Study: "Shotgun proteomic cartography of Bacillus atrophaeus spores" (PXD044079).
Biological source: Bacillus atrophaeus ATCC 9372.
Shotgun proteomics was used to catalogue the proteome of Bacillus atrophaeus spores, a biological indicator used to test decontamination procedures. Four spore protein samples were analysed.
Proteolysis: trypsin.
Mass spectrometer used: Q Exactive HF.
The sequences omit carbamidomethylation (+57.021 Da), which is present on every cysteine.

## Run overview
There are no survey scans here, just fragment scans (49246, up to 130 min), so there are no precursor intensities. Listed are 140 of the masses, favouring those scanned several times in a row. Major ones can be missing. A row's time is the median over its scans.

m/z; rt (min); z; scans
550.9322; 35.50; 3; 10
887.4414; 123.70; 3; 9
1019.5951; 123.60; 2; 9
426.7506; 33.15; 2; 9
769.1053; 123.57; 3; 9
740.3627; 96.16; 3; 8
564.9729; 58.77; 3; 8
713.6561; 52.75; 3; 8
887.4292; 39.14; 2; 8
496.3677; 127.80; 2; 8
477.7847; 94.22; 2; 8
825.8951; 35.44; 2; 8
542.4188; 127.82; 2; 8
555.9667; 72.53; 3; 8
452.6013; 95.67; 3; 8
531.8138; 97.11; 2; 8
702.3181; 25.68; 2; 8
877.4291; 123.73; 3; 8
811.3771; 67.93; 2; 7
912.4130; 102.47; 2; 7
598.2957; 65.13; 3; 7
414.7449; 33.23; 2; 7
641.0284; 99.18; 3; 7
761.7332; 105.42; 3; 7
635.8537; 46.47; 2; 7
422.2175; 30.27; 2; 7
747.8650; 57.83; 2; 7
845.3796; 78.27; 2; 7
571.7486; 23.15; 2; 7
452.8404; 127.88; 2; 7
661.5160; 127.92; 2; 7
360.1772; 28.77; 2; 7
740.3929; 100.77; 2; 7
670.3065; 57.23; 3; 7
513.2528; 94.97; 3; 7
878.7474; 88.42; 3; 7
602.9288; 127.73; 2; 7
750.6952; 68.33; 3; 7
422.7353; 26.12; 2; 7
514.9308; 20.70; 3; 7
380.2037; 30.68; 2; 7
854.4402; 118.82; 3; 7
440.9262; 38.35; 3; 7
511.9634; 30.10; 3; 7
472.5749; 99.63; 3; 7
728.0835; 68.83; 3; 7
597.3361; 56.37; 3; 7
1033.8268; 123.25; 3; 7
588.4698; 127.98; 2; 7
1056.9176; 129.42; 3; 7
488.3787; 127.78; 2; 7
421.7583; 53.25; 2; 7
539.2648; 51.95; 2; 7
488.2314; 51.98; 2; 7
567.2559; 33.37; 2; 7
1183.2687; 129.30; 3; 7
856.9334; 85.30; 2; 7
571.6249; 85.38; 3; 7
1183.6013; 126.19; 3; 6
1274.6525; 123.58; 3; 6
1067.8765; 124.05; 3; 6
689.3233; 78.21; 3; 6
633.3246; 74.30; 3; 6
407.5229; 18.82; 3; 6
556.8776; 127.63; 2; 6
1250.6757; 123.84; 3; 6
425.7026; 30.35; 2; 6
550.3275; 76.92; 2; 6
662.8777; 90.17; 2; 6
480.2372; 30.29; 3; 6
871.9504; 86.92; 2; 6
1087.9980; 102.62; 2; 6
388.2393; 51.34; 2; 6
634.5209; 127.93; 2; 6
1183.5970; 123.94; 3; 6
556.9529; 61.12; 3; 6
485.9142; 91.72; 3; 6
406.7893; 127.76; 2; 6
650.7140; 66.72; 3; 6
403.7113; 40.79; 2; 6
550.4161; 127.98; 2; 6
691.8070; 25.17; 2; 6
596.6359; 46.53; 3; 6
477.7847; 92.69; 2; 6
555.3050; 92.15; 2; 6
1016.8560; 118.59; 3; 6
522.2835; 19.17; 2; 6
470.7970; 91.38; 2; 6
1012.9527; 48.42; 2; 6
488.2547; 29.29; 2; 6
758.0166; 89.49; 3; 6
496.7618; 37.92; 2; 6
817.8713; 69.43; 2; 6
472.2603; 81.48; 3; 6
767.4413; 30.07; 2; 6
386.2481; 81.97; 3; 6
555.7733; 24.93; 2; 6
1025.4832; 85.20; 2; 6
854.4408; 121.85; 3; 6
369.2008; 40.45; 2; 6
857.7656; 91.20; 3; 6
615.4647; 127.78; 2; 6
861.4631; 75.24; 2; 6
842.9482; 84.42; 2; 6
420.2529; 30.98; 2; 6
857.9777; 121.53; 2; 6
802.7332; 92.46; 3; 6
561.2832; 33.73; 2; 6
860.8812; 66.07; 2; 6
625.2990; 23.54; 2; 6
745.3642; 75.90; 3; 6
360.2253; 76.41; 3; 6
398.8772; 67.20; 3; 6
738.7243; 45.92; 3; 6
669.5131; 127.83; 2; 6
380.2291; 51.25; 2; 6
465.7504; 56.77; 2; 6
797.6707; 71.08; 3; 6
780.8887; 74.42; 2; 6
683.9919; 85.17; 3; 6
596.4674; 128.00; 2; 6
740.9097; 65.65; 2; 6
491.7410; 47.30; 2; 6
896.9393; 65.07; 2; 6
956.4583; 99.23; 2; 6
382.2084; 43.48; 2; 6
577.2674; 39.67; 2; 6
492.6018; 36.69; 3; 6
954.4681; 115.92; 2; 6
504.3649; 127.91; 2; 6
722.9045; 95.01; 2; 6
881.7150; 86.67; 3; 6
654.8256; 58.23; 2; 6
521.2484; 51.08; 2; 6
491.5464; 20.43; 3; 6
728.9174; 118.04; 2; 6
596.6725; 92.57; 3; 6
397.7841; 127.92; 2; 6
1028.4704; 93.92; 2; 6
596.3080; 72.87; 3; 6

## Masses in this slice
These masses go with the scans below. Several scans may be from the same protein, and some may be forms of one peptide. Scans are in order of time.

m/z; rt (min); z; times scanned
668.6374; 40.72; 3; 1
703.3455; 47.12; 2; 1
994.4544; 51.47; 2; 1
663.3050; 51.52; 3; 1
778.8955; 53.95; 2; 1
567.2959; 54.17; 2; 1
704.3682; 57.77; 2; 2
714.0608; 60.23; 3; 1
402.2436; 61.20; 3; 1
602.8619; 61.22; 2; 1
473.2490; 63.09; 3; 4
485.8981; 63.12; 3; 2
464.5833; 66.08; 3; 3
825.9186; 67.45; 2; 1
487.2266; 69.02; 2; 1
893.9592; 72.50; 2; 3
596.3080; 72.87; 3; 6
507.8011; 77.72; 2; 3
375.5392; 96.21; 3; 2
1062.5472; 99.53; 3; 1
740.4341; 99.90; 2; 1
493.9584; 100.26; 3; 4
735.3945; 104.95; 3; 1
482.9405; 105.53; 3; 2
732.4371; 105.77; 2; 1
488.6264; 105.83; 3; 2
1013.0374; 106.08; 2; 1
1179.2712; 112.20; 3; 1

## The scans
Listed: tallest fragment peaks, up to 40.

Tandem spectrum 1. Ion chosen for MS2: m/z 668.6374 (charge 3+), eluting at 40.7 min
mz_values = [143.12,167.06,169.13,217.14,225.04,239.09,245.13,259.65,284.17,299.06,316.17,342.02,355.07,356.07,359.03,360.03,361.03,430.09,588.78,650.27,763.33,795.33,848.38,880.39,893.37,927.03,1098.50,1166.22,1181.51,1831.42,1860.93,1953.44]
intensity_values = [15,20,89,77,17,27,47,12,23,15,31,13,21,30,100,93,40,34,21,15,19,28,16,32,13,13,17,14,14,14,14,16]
Marked peaks:
- y2 +HK, 284.17
- y9, 1098.50
- y13++, 795.33
- y15++ +AV, 880.39
- b2 +LM, 245.13
- b3 +A, 316.17
- y13-CH4SO++, 763.33
- a2, 217.14
Top hit: LMAVSEQM(+15.99)AENHYAEHK, probable, 90%
Protein: Nucleoside diphosphate kinase (ndk, A0ABM5LXW5)

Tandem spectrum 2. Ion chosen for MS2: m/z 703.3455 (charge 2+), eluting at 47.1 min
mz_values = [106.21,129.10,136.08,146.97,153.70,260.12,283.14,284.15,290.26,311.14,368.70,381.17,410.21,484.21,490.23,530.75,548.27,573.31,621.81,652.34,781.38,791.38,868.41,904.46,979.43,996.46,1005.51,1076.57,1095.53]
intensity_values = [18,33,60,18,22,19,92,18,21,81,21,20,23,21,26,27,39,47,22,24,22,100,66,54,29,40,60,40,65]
Marked peaks:
- y5, 652.34
- y6 +E, 781.38
- y7 +S, 868.41
- y8 +Q, 996.46
- y9 +V, 1095.53
- y9++, 548.27
- y10++ +F, 621.81
- b2 +YF, 311.14
- b3 +V, 410.21
- y1-H2O, 129.10
- y8-NH3, 979.43
- y8-NH3++, 490.23
- a2, 283.14
- imm. Y, 136.08
Top hit: YFVQSEADRYK, probable, 90%
Protein: acylphosphatase (BATR1942_01425, A0ABM5LTS9)

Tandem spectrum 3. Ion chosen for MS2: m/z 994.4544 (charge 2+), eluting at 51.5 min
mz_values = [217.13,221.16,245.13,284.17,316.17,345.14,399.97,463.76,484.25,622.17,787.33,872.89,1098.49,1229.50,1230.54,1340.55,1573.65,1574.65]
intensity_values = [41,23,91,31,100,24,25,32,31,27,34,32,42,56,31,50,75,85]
Relative to scan 1, the neutral mass is about 16.00 Da lighter. Shared peaks include that scan's b2, b3, y2 and y9. Shifted by that mass, divided by the ion's charge: that scan's y13++ to 787.33.
Marked peaks:
- y2 +HK, 284.17
- y4 +AE, 484.25
- y9, 1098.49
- y13, 1573.65
- y13++, 787.33
- b2 +LM, 245.13
- b3 +A, 316.17
- y11-NH3, 1340.55
- a2, 217.13
- y13 isotope, 1574.65
Top hit: LMAVSEQMAENHYAEHK, probable, 90%
Protein: Nucleoside diphosphate kinase (ndk, A0ABM5LXW5)

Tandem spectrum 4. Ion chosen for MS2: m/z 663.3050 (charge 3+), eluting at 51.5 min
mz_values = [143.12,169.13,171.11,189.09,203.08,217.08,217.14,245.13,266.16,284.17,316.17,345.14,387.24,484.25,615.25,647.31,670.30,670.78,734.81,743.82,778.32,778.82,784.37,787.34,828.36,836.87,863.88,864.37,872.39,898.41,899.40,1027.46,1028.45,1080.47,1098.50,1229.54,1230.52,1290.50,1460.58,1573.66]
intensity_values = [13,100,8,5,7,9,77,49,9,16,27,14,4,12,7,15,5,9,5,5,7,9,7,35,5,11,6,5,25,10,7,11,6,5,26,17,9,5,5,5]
Same neutral mass as scan 3, in a different charge state and at about the same time. The peaks in common include that scan's b2, b3, y2, y4, y9, y13 and y13++.
Marked peaks:
- y2 +HK, 284.17
- y4 +AE, 484.25
- y5 +Y, 647.31
- y6 +H, 784.37
- y7 +N, 898.41
- y8 +E, 1027.46
- y9 +A, 1098.50
- y10 +M, 1229.54
- y12++ +EQ, 743.82
- y13 +S, 1573.66
- y13++, 787.34
- y14++ +V, 836.87
- y15++ +A, 872.39
- b2 +LM, 245.13
- b3 +A, 316.17
- y2-H2O, 266.16
- y9-H2O, 1080.47
- y11-H2O++, 670.30
- y11-NH3++, 670.78
- y12-H2O++, 734.81
- y13-H2O++, 778.32
- y13-NH3++, 778.82
- y14-NH3++, 828.36
- y15-NH3++, 863.88
- a2, 217.14
- internal AV-CO, 143.12
- internal AV, 171.11
- internal SE-CO, 189.09
- internal MA, 203.08
- internal SE, 217.08
- internal SEQ, 345.14
Top hit: LMAVSEQMAENHYAEHK, confident, 99%
Protein: Nucleoside diphosphate kinase (ndk, A0ABM5LXW5)

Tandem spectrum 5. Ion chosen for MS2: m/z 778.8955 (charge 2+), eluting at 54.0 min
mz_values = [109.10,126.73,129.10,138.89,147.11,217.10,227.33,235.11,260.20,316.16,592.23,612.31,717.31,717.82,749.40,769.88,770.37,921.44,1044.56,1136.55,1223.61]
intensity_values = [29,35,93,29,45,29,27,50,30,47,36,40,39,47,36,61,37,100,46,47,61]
Marked peaks:
- y1 +K, 147.11
- y2 +L, 260.20
- y7, 749.40
- y9 +GD, 921.44
- y12 +SSK, 1223.61
- y12++, 612.31
- b2 +FS, 235.11
- y1-H2O, 129.10
- b2-H2O, 217.10
- b3-H2O, 316.16
- precursor-H2O++, 769.88
- precursor-NH3++, 770.37
Top hit: FSVSSKGDSVSDTLK, probable, 90%
Protein: NAD kinase (ppnK, A0ABM5LUX6)

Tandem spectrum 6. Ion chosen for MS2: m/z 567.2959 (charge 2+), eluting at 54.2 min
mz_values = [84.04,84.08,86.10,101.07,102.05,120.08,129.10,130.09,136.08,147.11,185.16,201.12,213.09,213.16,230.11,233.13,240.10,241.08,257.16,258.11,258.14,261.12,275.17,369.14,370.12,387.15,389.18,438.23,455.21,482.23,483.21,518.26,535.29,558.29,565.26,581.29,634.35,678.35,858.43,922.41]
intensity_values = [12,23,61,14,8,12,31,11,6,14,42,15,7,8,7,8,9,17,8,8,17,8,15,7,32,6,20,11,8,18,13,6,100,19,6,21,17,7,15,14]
Marked peaks:
- y1 +K, 147.11
- y2 +Q, 275.17
- y3 +Y, 438.23
- y4 +P, 535.29
- y5 +V, 634.35
- b2 +QE, 258.11
- b3 +E, 387.15
- y1-H2O, 129.10
- y1-NH3, 130.09
- y2-H2O, 257.16
- y2-NH3, 258.14
- y4-NH3, 518.26
- b2-H2O, 240.10
- b2-NH3, 241.08
- b3-H2O, 369.14
- b3-NH3, 370.12
- b4-H2O, 482.23
- b4-NH3, 483.21
- b5-H2O, 581.29
- b6-H2O, 678.35
- a1, 101.07
- a2, 230.11
- precursor-H2O++, 558.29
- internal LV-CO, 185.16
- internal LV, 213.16
- internal PY-CO, 233.13
- internal PY, 261.12
- internal PYQ, 389.18
- imm. E-H2O, 84.04
- imm. K-NH3, 84.08
- imm. L/I, 86.10
- imm. E, 102.05
- imm. Y, 136.08
Top hit: QEELVPYQK, confident, 99%
Protein: Nucleoside diphosphate kinase (ndk, A0ABM5LXW5)

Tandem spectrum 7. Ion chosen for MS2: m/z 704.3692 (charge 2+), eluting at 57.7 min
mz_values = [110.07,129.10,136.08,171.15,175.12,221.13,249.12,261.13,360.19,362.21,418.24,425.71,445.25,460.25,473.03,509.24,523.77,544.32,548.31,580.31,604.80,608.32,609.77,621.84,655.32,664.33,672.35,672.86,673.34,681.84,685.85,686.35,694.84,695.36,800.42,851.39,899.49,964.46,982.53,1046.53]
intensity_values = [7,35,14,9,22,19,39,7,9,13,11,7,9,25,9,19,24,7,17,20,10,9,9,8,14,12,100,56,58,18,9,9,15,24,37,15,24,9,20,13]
Marked peaks:
- y1 +R, 175.12
- y4 +GVE, 460.25
- y7 +KPD, 800.42
- y8 +V, 899.49
- y9 +M(+15.99), 1046.53
- y9++, 523.77
- y10++ +I, 580.31
- b2 +TF, 249.12
- b3 +I, 362.21
- b4 +M(+15.99), 509.24
- b5 +V, 608.32
- y9-CH4SO, 982.53
- y10-CH4SO++, 548.31
- b4-CH4SO, 445.25
- b5-CH4SO, 544.32
- b6-NH3++, 360.19
- a2, 221.13
- precursor-H2O++, 695.36
Top hit: TFIM(+15.99)VKPDGVER, confident, 99%
Protein: Nucleoside diphosphate kinase (ndk, A0ABM5LXW5)

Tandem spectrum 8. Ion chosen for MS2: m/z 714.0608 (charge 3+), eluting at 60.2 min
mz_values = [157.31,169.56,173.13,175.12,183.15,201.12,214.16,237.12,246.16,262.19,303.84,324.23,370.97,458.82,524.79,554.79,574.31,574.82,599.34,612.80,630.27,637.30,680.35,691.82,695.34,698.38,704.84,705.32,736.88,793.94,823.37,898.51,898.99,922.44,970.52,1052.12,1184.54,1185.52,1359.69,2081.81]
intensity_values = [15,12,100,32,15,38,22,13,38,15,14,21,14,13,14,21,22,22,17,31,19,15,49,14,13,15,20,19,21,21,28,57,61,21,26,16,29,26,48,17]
Marked peaks:
- y1 +R, 175.12
- y9++, 574.31
- y11 +PD, 1359.69
- y11++, 680.35
- y12++ +L, 736.88
- y15++ +PLL, 898.51
- y17++ +GS, 970.52
- b2 +TV, 201.12
- a2, 173.13
- internal PLL, 324.23
Top hit: TVGSPLLLPDHHTCVIKPR, probable, 90%
Protein: NAD kinase (ppnK, A0ABM5LUX6)

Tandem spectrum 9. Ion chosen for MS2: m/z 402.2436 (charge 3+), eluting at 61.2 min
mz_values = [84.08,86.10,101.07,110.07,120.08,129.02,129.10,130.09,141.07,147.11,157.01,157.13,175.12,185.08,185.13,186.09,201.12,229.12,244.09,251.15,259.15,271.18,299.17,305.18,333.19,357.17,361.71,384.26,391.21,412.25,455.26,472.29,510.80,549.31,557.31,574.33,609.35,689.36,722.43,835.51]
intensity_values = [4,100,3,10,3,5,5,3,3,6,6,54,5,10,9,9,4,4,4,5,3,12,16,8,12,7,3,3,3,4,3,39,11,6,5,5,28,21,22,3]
Marked peaks:
- y1 +R, 175.12
- y4 +PSI, 472.29
- y5 +H, 609.35
- y5++, 305.18
- y6 +I, 722.43
- y6++, 361.71
- y7 +I, 835.51
- y10++ +GGA, 510.80
- b2 +AL, 185.13
- b4 +GG, 299.17
- y2-NH3, 271.18
- y4-NH3, 455.26
- a2, 157.13
- internal GGA, 186.09
- internal SI, 201.12
- internal IH, 251.15
- imm. L/I, 86.10
- imm. H, 110.07
Top hit: ALGGAIIHPSIR, confident, 99%
Protein: NAD kinase (ppnK, A0ABM5LUX6)

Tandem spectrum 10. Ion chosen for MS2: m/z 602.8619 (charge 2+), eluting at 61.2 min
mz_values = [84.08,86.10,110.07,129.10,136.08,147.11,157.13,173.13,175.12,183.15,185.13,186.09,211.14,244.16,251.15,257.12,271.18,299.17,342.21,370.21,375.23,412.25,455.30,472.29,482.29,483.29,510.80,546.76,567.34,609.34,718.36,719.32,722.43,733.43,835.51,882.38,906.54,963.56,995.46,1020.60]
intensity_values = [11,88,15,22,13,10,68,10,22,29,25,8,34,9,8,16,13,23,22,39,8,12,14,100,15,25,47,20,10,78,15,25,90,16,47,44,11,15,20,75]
The same neutral mass as scan 9, in a different charge state and at about the same time. Recurring here: scan 9's b2, b4, y1, y4, y5, y6, y7 and y10++.
Marked peaks:
- y1 +R, 175.12
- y3 +SI, 375.23
- y4 +P, 472.29
- y5 +H, 609.34
- y6 +I, 722.43
- y7 +I, 835.51
- y8 +A, 906.54
- y9 +G, 963.56
- y9++, 482.29
- y10 +G, 1020.60
- y10++, 510.80
- y11++ +L, 567.34
- b2 +AL, 185.13
- b4 +GG, 299.17
- b5 +A, 370.21
- b6 +I, 483.29
- b8 +IH, 733.43
- y2-NH3, 271.18
- a2, 157.13
- a5, 342.21
- a6, 455.30
- internal GGA, 186.09
- imm. L/I, 86.10
- imm. H, 110.07
Top hit: ALGGAIIHPSIR, confident, 99%
Protein: NAD kinase (ppnK, A0ABM5LUX6)

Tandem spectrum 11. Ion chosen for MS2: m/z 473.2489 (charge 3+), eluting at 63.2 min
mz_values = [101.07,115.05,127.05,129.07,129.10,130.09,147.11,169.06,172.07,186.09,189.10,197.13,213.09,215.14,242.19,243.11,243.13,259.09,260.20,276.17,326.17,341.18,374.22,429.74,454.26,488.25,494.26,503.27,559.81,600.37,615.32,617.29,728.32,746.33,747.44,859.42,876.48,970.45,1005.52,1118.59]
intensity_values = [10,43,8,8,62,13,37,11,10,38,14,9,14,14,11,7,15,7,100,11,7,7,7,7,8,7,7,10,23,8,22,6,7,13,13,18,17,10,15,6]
Marked peaks:
- y1 +K, 147.11
- y2 +I, 260.20
- y5 +KPD, 600.37
- y6 +F, 747.44
- y6++, 374.22
- y7 +E, 876.48
- y8 +E, 1005.52
- y8++, 503.27
- y9++ +L, 559.81
- b2 +GG, 115.05
- b3 +G, 172.07
- y1-H2O, 129.10
- y1-NH3, 130.09
- y2-H2O, 242.19
- y4-H2O, 454.26
- y7-H2O++, 429.74
- y8-H2O++, 494.26
- y10-NH3++, 615.32
- internal GQ, 186.09
- internal PD, 213.09
- internal LE-CO, 215.14
- internal GGQ, 243.11
- internal LE, 243.13
- internal EE, 259.09
- internal FK, 276.17
- internal PDI, 326.17
- internal KPD, 341.18
- internal FKPD, 488.25
- imm. Q, 101.07
Top hit: GGGQLEEFKPDIK, confident, 99%
Protein: NAD-disulfide oxidoreductase (BATR1942_13880, A0ABM5M0M1)

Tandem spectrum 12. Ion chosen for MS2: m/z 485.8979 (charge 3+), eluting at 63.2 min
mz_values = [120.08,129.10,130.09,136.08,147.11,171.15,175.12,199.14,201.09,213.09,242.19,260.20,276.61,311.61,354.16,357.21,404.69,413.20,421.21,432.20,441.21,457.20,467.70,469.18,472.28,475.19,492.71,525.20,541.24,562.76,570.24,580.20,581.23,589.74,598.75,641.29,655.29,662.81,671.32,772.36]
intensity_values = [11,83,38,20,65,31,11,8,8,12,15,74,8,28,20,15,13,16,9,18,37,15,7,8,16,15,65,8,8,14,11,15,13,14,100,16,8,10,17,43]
Marked peaks:
- y1 +K, 147.11
- y2 +I, 260.20
- y4 +PD, 472.28
- y11++, 671.32
- b6, 580.20
- b9++ +EFK, 492.71
- b10++ +P, 541.24
- b11++ +D, 598.75
- b12++ +I, 655.29
- y1-H2O, 129.10
- y1-NH3, 130.09
- y2-H2O, 242.19
- y3-H2O, 357.21
- y11-NH3++, 662.81
- b11-H2O++, 589.74
- internal PD, 213.09
- imm. F, 120.08
Top hit: GGGQLEEFKPDIK with a calcium ion in place of two protons (+37.947 Da); the site is not settled, probable, 90%
Protein: NAD-disulfide oxidoreductase (BATR1942_13880, A0ABM5M0M1)

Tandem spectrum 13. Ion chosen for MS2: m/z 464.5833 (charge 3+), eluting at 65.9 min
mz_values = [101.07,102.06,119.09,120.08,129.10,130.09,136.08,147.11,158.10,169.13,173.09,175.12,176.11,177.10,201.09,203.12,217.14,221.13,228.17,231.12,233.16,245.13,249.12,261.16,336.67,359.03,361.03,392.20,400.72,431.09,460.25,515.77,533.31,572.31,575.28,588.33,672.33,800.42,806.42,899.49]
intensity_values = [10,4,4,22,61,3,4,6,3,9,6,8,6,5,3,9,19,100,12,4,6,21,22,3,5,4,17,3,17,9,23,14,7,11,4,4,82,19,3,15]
Compared with scan 7, this peptide measures about 16.00 Da lighter. Shared peaks include scan 7's b2, y1, y4, y7 and y8. Shifted by that mass, divided by the ion's charge: scan 7's y9++ to 515.77, y10++ to 572.31.
Marked peaks:
- y1 +R, 175.12
- y4 +GVE, 460.25
- y5 +D, 575.28
- y6 +P, 672.33
- y6++, 336.67
- y7 +K, 800.42
- y7++, 400.72
- y8 +V, 899.49
- y9++ +M, 515.77
- y10++ +I, 572.31
- b2 +TF, 249.12
- y7-NH3++, 392.20
- b2-H2O, 231.12
- a2, 221.13
- internal IM-CO, 217.14
- internal VK, 228.17
- internal FI-CO, 233.16
- internal IM, 245.13
- internal FI, 261.16
- imm. E, 102.06
- imm. F, 120.08
Top hit: TFIMVKPDGVER, confident, 99%
Protein: Nucleoside diphosphate kinase (ndk, A0ABM5LXW5)

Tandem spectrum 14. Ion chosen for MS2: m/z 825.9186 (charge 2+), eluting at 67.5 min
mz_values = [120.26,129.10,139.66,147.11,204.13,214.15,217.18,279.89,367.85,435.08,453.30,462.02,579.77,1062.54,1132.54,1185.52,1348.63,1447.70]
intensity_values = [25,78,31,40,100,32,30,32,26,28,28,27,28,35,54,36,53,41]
Marked peaks:
- y1 +K, 147.11
- y2 +G, 204.13
- b12, 1348.63
- b13 +V, 1447.70
- b10-H2O++, 579.77
- a2, 129.10
Top hit: VGDEEREITFTAVGK, possible, 60%; alternatively anything else, possible, 40%
Protein: tRNA threonylcarbamoyladenosine biosynthesis protein TsaE (BATR1942_00475, A0ABM5LTM3), if the peptide is right

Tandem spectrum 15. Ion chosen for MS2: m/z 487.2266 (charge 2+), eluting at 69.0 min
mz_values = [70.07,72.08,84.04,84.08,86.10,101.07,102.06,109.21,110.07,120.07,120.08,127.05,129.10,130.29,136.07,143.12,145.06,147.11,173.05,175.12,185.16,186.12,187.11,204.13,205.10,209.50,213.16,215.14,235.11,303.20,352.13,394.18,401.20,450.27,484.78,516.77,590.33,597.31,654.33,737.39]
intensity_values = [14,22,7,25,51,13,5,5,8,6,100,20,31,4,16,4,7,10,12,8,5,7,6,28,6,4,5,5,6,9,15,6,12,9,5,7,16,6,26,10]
Marked peaks:
- y1 +K, 147.11
- y2 +G, 204.13
- y3 +V, 303.20
- y4 +F, 450.27
- y5 +M(+15.99), 597.31
- y6 +G, 654.33
- y7++ +F, 401.20
- b2 +GD, 173.05
- y1-H2O, 129.10
- y2-H2O, 186.12
- y2-NH3, 187.11
- y6-CH4SO, 590.33
- y7-CH4SO, 737.39
- a2, 145.06
- internal FG, 205.10
- internal FGM(+15.99), 352.13
- internal M(+15.99)FV, 394.18
- imm. V, 72.08
- imm. K-NH3, 84.08
- imm. F, 120.08
Top hit: GDFGM(+15.99)FVGK, confident, 99%
Protein: Nucleoside diphosphate kinase (ndk, A0ABM5LXW5)

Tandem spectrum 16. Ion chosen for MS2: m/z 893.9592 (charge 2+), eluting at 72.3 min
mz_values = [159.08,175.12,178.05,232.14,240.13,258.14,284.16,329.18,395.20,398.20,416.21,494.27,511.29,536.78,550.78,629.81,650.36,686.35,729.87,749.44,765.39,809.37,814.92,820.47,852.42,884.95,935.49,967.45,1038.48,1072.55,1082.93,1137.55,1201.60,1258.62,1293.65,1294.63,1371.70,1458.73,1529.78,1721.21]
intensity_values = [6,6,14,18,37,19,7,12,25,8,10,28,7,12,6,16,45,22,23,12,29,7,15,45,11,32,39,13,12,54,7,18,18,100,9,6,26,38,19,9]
Marked peaks:
- y1 +R, 175.12
- y2 +G, 232.14
- y3 +Y, 395.20
- y4 +V, 494.27
- y6 +GV, 650.36
- y7 +V, 749.44
- y8 +A, 820.47
- y9 +D, 935.49
- y10 +H, 1072.55
- y10++, 536.78
- y11 +E, 1201.60
- y12 +G, 1258.62
- y12++, 629.81
- y13 +L, 1371.70
- y13++, 686.35
- y14 +S, 1458.73
- y14++, 729.87
- y15 +A, 1529.78
- y15++, 765.39
- y16++ +V, 814.92
- b2 +GT, 159.08
- b3 +V, 258.14
- b4 +A, 329.18
- b5 +S, 416.21
- b9, 852.42
- b10 +D, 967.45
- b11 +A, 1038.48
- b12 +V, 1137.55
- b14 +GV, 1293.65
- b3-H2O, 240.13
- b5-H2O, 398.20
- b6-H2O, 511.29
- precursor-H2O++, 884.95
Top hit: GTVASLGEHDAVGVVYGR, confident, 99%
Protein: NAD-disulfide oxidoreductase (BATR1942_13880, A0ABM5M0M1)

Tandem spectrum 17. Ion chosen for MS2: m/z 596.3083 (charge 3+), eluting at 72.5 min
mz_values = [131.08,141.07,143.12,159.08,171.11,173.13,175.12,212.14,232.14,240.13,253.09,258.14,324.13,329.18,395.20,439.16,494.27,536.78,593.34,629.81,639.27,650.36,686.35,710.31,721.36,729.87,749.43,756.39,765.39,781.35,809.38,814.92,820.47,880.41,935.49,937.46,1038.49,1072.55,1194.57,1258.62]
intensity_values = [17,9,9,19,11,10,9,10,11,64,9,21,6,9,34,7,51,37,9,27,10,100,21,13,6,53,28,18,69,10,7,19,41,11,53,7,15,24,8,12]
Same neutral mass as scan 16, in a different charge state and at about the same time. Shared peaks include scan 16's y10, y10++, y12, y12++, y13++, y14++, y15++ and y16++.
Marked peaks:
- y1 +R, 175.12
- y2 +G, 232.14
- y3 +Y, 395.20
- y4 +V, 494.27
- y5 +V, 593.34
- y6 +G, 650.36
- y7 +V, 749.43
- y8 +A, 820.47
- y9 +D, 935.49
- y10 +H, 1072.55
- y10++, 536.78
- y12 +GE, 1258.62
- y12++, 629.81
- y13++ +L, 686.35
- y14++ +S, 729.87
- y15++ +A, 765.39
- y16++ +V, 814.92
- b2 +GT, 159.08
- b3 +V, 258.14
- b4 +A, 329.18
- b11, 1038.49
- b13 +VG, 1194.57
- y15-H2O++, 756.39
- b2-H2O, 141.07
- b3-H2O, 240.13
- a2, 131.08
- internal VA-CO, 143.12
- internal VA, 171.11
- internal HD, 253.09
- internal GEH, 324.13
- internal GEHD, 439.16
Top hit: GTVASLGEHDAVGVVYGR, confident, 99%
Protein: NAD-disulfide oxidoreductase (BATR1942_13880, A0ABM5M0M1)

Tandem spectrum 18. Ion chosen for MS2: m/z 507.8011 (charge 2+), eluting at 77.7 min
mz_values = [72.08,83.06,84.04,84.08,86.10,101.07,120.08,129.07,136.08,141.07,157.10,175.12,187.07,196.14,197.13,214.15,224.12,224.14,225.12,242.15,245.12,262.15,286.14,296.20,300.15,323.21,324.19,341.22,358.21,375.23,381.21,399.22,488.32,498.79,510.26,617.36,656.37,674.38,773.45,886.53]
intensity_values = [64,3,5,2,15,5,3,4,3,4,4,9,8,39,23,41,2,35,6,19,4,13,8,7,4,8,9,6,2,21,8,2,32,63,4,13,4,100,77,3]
Marked peaks:
- y1 +R, 175.12
- y2 +S, 262.15
- y3 +L, 375.23
- y4 +I, 488.32
- y5 +E, 617.36
- y6 +G, 674.38
- y7 +V, 773.45
- y8 +L, 886.53
- b2 +QL, 242.15
- b3 +V, 341.22
- y2-NH3, 245.12
- y3-NH3, 358.21
- y6-H2O, 656.37
- b2-H2O, 224.14
- b2-NH3, 225.12
- b3-H2O, 323.21
- b3-NH3, 324.19
- b4-NH3, 381.21
- b5-NH3, 510.26
- a1, 101.07
- a2, 214.15
- precursor-H2O++, 498.79
- internal VG, 157.10
- internal GE, 187.07
- internal VGE, 286.14
- internal GEI, 300.15
- internal LVGE, 399.22
- imm. V, 72.08
- imm. E-H2O, 84.04
- imm. L/I, 86.10
Top hit: QLVGEILSR, confident, 99%
Protein: Nucleoside diphosphate kinase (ndk, A0ABM5LXW5)

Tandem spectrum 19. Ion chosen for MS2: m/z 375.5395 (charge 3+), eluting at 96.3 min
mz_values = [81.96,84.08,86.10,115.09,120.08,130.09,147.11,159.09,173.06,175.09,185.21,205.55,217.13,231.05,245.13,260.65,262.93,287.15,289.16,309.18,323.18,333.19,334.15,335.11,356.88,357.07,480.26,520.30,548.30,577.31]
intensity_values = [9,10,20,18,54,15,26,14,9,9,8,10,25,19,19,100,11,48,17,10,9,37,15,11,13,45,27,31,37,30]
Marked peaks:
- y1 +K, 147.11
- y2 +W, 333.19
- y3 +F, 480.26
- y4 +P, 577.31
- y4++, 289.16
- b4, 548.30
- b5++ +P, 323.18
- y1-NH3, 130.09
- b2-NH3, 287.15
- a4, 520.30
- internal PF-CO, 217.13
- internal PF, 245.13
- internal FW, 334.15
- imm. K-NH3, 84.08
- imm. F, 120.08
- imm. W, 159.09
Top hit: FRPFPFWK, confident, 99%
Protein: NAD kinase (ppnK, A0ABM5LUX6)

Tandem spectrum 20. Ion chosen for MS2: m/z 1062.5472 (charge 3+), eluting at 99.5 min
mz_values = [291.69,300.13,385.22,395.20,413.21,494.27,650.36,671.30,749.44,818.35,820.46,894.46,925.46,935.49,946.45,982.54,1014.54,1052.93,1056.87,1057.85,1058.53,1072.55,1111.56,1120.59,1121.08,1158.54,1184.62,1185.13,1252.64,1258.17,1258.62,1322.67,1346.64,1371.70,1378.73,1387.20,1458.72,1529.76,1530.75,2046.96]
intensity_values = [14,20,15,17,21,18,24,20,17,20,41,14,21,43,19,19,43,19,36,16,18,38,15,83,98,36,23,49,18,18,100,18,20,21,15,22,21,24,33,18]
Relative to scan 16, this peptide measures about 1398.72 Da heavier. Shared peaks include scan 16's y7, y8, y9, y10, y12, y13, y14 and y15.
Marked peaks:
- y3 +YGR, 395.20
- y4 +V, 494.27
- y6 +GV, 650.36
- y7 +V, 749.44
- y8 +A, 820.46
- y9 +D, 935.49
- y10 +H, 1072.55
- y12 +GE, 1258.62
- y13 +L, 1371.70
- y14 +S, 1458.72
- y15 +A, 1529.76
- y20++, 1014.54
- y22++ +PD, 1120.59
- y23++ +K, 1184.62
- y24++ +F, 1258.17
- y25++ +E, 1322.67
- y26++ +E, 1387.20
- b4, 300.13
- b5 +L, 413.21
- b7 +EE, 671.30
- b8 +F, 818.35
- b9 +K, 946.45
- b11 +PD, 1158.54
- y22-H2O++, 1111.56
- a5, 385.22
- precursor-NH3+++, 1056.87
- y15 isotope, 1530.75
Top hit: GGGQLEEFKPDIKGTVASLGEHDAVGVVYGR, confident, 99%
Protein: NAD-disulfide oxidoreductase (BATR1942_13880, A0ABM5M0M1)

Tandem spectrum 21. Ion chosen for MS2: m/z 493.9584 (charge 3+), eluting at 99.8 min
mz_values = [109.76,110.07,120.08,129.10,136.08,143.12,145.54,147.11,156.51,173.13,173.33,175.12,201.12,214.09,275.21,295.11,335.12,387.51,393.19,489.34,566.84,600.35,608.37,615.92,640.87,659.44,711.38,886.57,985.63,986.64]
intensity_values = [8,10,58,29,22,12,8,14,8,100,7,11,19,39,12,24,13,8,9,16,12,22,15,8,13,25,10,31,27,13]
Marked peaks:
- y1 +K, 147.11
- y2 +K, 275.21
- y4 +TL, 489.34
- y6 +GL, 659.44
- y9 +GGI, 886.57
- y10 +V, 985.63
- y11++ +M(+15.99), 566.84
- b2 +SL, 201.12
- y1-H2O, 129.10
- a2, 173.13
- internal FM(+15.99), 295.11
- imm. F, 120.08
Top hit: SLFM(+15.99)VGGIGLTLKK, confident, 99%
Protein: NAD-disulfide oxidoreductase (BATR1942_13880, A0ABM5M0M1)

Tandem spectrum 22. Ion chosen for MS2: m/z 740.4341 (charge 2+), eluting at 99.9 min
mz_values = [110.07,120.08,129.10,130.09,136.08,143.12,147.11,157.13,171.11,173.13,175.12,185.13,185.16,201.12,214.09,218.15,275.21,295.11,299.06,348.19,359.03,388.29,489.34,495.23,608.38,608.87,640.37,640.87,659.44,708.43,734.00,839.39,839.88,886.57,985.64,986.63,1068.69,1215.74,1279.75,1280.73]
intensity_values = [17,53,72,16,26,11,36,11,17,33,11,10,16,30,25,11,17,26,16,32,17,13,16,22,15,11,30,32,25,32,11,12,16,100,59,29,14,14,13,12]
The same neutral mass as scan 21, at another charge and at about the same time. Recurring here: that scan's b2, y1, y2, y4, y6, y9 and y10.
Marked peaks:
- y1 +K, 147.11
- y2 +K, 275.21
- y3 +L, 388.29
- y4 +T, 489.34
- y6 +GL, 659.44
- y9 +GGI, 886.57
- y10 +V, 985.64
- y12 +FM(+15.99), 1279.75
- y12++, 640.37
- b2 +SL, 201.12
- b3 +F, 348.19
- b4 +M(+15.99), 495.23
- y1-H2O, 129.10
- y1-NH3, 130.09
- y12-CH4SO, 1215.74
- y12-CH4SO++, 608.38
- a2, 173.13
- precursor-CH4SO++, 708.43
- internal GI-CO, 143.12
- internal GI, 171.11
- internal FM(+15.99), 295.11
- imm. F, 120.08
- y12++ isotope, 640.87
Top hit: SLFM(+15.99)VGGIGLTLKK, confident, 99%
Protein: NAD-disulfide oxidoreductase (BATR1942_13880, A0ABM5M0M1)

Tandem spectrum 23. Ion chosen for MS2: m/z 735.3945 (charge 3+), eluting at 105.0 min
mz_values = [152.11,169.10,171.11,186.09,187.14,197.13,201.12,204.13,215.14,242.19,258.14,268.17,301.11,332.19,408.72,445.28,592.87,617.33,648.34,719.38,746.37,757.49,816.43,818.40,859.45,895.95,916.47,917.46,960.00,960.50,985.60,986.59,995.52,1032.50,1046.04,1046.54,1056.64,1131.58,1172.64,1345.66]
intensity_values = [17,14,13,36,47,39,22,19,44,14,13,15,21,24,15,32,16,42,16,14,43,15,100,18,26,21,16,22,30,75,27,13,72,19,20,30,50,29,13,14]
Marked peaks:
- y2 +GK, 204.13
- y4 +GA, 332.19
- y5 +L, 445.28
- y7 +GD, 617.33
- y8 +E, 746.37
- y9 +L, 859.45
- y10 +T, 960.50
- y12 +VL, 1172.64
- y18++, 916.47
- y19++ +S, 960.00
- y20++ +A, 995.52
- y21++ +T, 1046.04
- b2 +LT, 215.14
- b10, 1032.50
- b11 +V, 1131.58
- y3-NH3, 258.14
- b2-H2O, 197.13
- b3-H2O, 268.17
- a2, 187.14
- internal LG, 171.11
- internal GAG, 186.09
- y21++ isotope, 1046.54
Top hit: LTASFSRPGDVLTLEGDLGAGK, probable, 90%
Protein: tRNA threonylcarbamoyladenosine biosynthesis protein TsaE (BATR1942_00475, A0ABM5LTM3)

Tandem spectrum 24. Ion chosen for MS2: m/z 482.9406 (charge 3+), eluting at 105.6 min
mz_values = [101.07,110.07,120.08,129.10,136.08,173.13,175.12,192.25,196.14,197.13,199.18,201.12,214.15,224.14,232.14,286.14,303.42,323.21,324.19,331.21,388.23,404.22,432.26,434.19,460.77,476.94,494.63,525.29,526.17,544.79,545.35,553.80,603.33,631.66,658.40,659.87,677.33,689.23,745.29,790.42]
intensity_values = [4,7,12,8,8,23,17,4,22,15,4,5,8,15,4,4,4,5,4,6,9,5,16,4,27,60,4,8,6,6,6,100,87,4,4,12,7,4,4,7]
Marked peaks:
- y1 +R, 175.12
- y6++, 404.22
- y7++ +I, 460.77
- y8++ +E, 525.29
- y9++ +G, 553.80
- y10++ +V, 603.33
- y11++ +L, 659.87
- y5-NH3, 677.33
- y6-NH3, 790.42
- y9-H2O++, 544.79
- b2-H2O, 224.14
- b3-H2O, 323.21
- b3-NH3, 324.19
- a1, 101.07
- a2, 214.15
- precursor-H2O+++, 476.94
- internal LS-CO, 173.13
- internal LS, 201.12
- internal VGE, 286.14
- imm. F, 120.08
Top hit: QLVGEILSRFER, confident, 99%
Protein: Nucleoside diphosphate kinase (ndk, A0ABM5LXW5)

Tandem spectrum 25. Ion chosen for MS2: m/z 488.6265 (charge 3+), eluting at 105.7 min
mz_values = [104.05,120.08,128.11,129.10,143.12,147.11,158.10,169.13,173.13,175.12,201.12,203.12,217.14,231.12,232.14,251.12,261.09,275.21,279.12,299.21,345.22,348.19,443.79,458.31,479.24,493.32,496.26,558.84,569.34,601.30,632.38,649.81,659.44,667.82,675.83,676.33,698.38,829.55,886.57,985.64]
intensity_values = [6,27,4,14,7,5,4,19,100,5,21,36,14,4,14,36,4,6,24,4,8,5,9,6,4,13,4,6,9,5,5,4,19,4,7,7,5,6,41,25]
Compared with scan 21, the neutral mass is about 16.00 Da lighter. Recurring here: that scan's b2, y1, y2, y6, y9 and y10. Shifted by that mass, divided by the ion's charge: that scan's y11++ to 558.84.
Marked peaks:
- y1 +K, 147.11
- y2 +K, 275.21
- y6, 659.44
- y8 +GI, 829.55
- y9 +G, 886.57
- y9++, 443.79
- y10 +V, 985.64
- y10++, 493.32
- y11++ +M, 558.84
- y12++ +F, 632.38
- b2 +SL, 201.12
- b3 +F, 348.19
- y1-H2O, 129.10
- a2, 173.13
- internal MV-CO, 203.12
- internal MV, 231.12
- internal FM-CO, 251.12
- internal FM, 279.12
- imm. M, 104.05
- imm. F, 120.08
Top hit: SLFMVGGIGLTLKK, confident, 99%
Protein: NAD-disulfide oxidoreductase (BATR1942_13880, A0ABM5M0M1)

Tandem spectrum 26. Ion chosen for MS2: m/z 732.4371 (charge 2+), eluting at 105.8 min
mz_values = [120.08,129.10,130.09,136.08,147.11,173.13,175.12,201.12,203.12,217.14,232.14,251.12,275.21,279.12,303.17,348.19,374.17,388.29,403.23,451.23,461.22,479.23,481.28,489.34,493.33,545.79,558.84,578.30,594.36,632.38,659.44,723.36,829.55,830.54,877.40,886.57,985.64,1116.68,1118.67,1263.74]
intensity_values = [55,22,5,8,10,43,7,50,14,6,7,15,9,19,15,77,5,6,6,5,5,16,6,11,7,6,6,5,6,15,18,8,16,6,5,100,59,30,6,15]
Same neutral mass as scan 25, in a different charge state and at about the same time. The peaks in common include that scan's y2, y6, y8, y9, y10, y10++, y11++ and y12++.
Marked peaks:
- y1 +K, 147.11
- y2 +K, 275.21
- y3 +L, 388.29
- y4 +T, 489.34
- y6 +GL, 659.44
- y8 +GI, 829.55
- y9 +G, 886.57
- y10 +V, 985.64
- y10++, 493.33
- y11 +M, 1116.68
- y11++, 558.84
- y12 +F, 1263.74
- y12++, 632.38
- b2 +SL, 201.12
- b3 +F, 348.19
- b4 +M, 479.23
- b5 +V, 578.30
- y1-H2O, 129.10
- y1-NH3, 130.09
- b4-H2O, 461.22
- a2, 173.13
- a4, 451.23
- internal FM-CO, 251.12
- internal FM, 279.12
- imm. F, 120.08
Top hit: SLFMVGGIGLTLKK, confident, 99%
Protein: NAD-disulfide oxidoreductase (BATR1942_13880, A0ABM5M0M1)

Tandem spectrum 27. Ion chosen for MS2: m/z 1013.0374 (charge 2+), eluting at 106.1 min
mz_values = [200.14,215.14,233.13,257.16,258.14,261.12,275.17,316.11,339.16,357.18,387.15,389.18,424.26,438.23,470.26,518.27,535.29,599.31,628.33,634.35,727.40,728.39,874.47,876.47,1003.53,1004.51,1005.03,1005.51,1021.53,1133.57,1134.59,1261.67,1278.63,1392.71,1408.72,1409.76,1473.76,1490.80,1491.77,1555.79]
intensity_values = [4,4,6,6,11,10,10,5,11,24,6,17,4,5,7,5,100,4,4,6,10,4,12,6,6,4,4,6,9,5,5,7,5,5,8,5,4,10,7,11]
Against scan 6, the neutral mass is about 891.48 Da heavier. Recurring here: that scan's y2, y3, y4 and y5. Shifted by that mass: that scan's b3 to 1278.63 (b10 here).
Marked peaks:
- y2 +QK, 275.17
- y3 +Y, 438.23
- y4 +P, 535.29
- y5 +V, 634.35
- y7 +EL, 876.47
- y8 +E, 1005.51
- y9 +Q, 1133.57
- y10 +K, 1261.67
- y11 +F, 1408.72
- y12 +F, 1555.79
- b3 +EIN, 357.18
- b4 +I, 470.26
- b10, 1278.63
- b12 +LV, 1490.80
- y2-H2O, 257.16
- y2-NH3, 258.14
- y4-NH3, 518.27
- b3-H2O, 339.16
- b5-H2O, 599.31
- b7-H2O, 874.47
- b8-NH3, 1003.53
- b12-NH3, 1473.76
- a2, 215.14
- precursor-NH3++, 1004.51
- internal PY-CO, 233.13
- internal PY, 261.12
- internal QEE, 387.15
- internal PYQ, 389.18
Top hit: EINIFFKQEELVPYQK, confident, 99%
Protein: Nucleoside diphosphate kinase (ndk, A0ABM5LXW5)

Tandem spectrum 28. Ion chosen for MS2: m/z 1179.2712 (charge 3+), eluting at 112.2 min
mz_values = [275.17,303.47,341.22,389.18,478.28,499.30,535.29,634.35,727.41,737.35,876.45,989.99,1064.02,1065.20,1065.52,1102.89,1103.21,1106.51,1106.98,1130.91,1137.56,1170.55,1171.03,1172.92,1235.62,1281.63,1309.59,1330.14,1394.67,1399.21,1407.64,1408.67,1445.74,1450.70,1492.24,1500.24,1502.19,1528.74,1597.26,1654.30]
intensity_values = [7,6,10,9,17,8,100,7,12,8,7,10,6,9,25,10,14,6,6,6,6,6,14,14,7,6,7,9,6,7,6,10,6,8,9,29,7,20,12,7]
Marked peaks:
- y2 +QK, 275.17
- y4 +PY, 535.29
- y5 +V, 634.35
- y23++, 1399.21
- y26++ +GSD, 1528.74
- y27++ +H, 1597.26
- y28+++ +I, 1102.89
- b3 +NII, 341.22
- b4 +H, 478.28
- b7 +GSD, 737.35
- b18++, 989.99
- b25++, 1450.70
- b26++ +V, 1500.24
- precursor-NH3+++, 1172.92
- internal PYQ, 389.18
Top hit: NIIHGSDSLESAEREINIFFKQEELVPYQK isolated at M+2, possible, 60%; alternatively anything else, possible, 40%
Protein: Nucleoside diphosphate kinase (ndk, A0ABM5LXW5), if the peptide is right

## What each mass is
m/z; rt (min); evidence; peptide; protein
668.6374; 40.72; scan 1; LMAVSEQM(+15.99)AENHYAEHK; ndk
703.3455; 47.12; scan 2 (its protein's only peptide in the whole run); YFVQSEADRYK; acylphosphatase (A0ABM5LTS9) (rests on one peptide)
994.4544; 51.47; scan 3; LMAVSEQMAENHYAEHK; ndk
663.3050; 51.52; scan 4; LMAVSEQMAENHYAEHK; ndk
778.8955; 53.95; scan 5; FSVSSKGDSVSDTLK; ppnK
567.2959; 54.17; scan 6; QEELVPYQK; ndk
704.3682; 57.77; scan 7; TFIM(+15.99)VKPDGVER; ndk
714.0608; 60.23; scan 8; TVGSPLLLPDHHTCVIKPR; ppnK
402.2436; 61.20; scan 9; ALGGAIIHPSIR; ppnK
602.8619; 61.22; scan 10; ALGGAIIHPSIR; ppnK
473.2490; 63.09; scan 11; GGGQLEEFKPDIK; NAD-disulfide oxidoreductase (A0ABM5M0M1)
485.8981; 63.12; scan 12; GGGQLEEFKPDIK and a calcium ion in place of two protons (+37.947 Da), position not fixed by the fragments; NAD-disulfide oxidoreductase (A0ABM5M0M1)
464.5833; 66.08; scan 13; TFIMVKPDGVER; ndk
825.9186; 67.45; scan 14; VGDEEREITFTAVGK (uncertain); tRNA threonylcarbamoyladenosine biosynthesis protein TsaE (A0ABM5LTM3), if the peptide is right
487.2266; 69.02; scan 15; GDFGM(+15.99)FVGK; ndk
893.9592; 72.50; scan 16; GTVASLGEHDAVGVVYGR; NAD-disulfide oxidoreductase (A0ABM5M0M1)
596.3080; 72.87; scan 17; GTVASLGEHDAVGVVYGR; NAD-disulfide oxidoreductase (A0ABM5M0M1)
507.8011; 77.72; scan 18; QLVGEILSR; ndk
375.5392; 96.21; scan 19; FRPFPFWK; ppnK
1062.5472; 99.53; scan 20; GGGQLEEFKPDIKGTVASLGEHDAVGVVYGR; NAD-disulfide oxidoreductase (A0ABM5M0M1)
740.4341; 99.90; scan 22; SLFM(+15.99)VGGIGLTLKK; NAD-disulfide oxidoreductase (A0ABM5M0M1)
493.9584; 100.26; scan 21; SLFM(+15.99)VGGIGLTLKK; NAD-disulfide oxidoreductase (A0ABM5M0M1)
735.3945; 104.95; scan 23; LTASFSRPGDVLTLEGDLGAGK; tRNA threonylcarbamoyladenosine biosynthesis protein TsaE (A0ABM5LTM3)
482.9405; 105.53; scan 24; QLVGEILSRFER; ndk
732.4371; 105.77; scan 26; SLFMVGGIGLTLKK; NAD-disulfide oxidoreductase (A0ABM5M0M1)
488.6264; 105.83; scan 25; SLFMVGGIGLTLKK; NAD-disulfide oxidoreductase (A0ABM5M0M1)
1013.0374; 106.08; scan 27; EINIFFKQEELVPYQK; ndk
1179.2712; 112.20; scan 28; NIIHGSDSLESAEREINIFFKQEELVPYQK isolated at M+2 (uncertain); ndk, if the peptide is right

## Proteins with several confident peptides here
- Scans 1, 3, 4, 6, 7, 13, 15, 18, 24 and 27: 7 peptides of Nucleoside diphosphate kinase (ndk, A0ABM5LXW5). These scans cover residues 4-27, 37-53, 103-111 and 126-141 of its 148 residues. Scan 28 may belong here too.
- Scans 5, 8, 9, 10 and 19: 4 peptides of NAD kinase (ppnK, A0ABM5LUX6). These scans cover residues 3-17, 166-177, 194-212 and 248-255 of its 266 residues.
- Scans 11, 12, 16, 17, 20, 21, 22, 25 and 26: 4 peptides of NAD-disulfide oxidoreductase (BATR1942_13880, A0ABM5M0M1). These scans cover residues 340-370 and 388-401 of its 407 residues.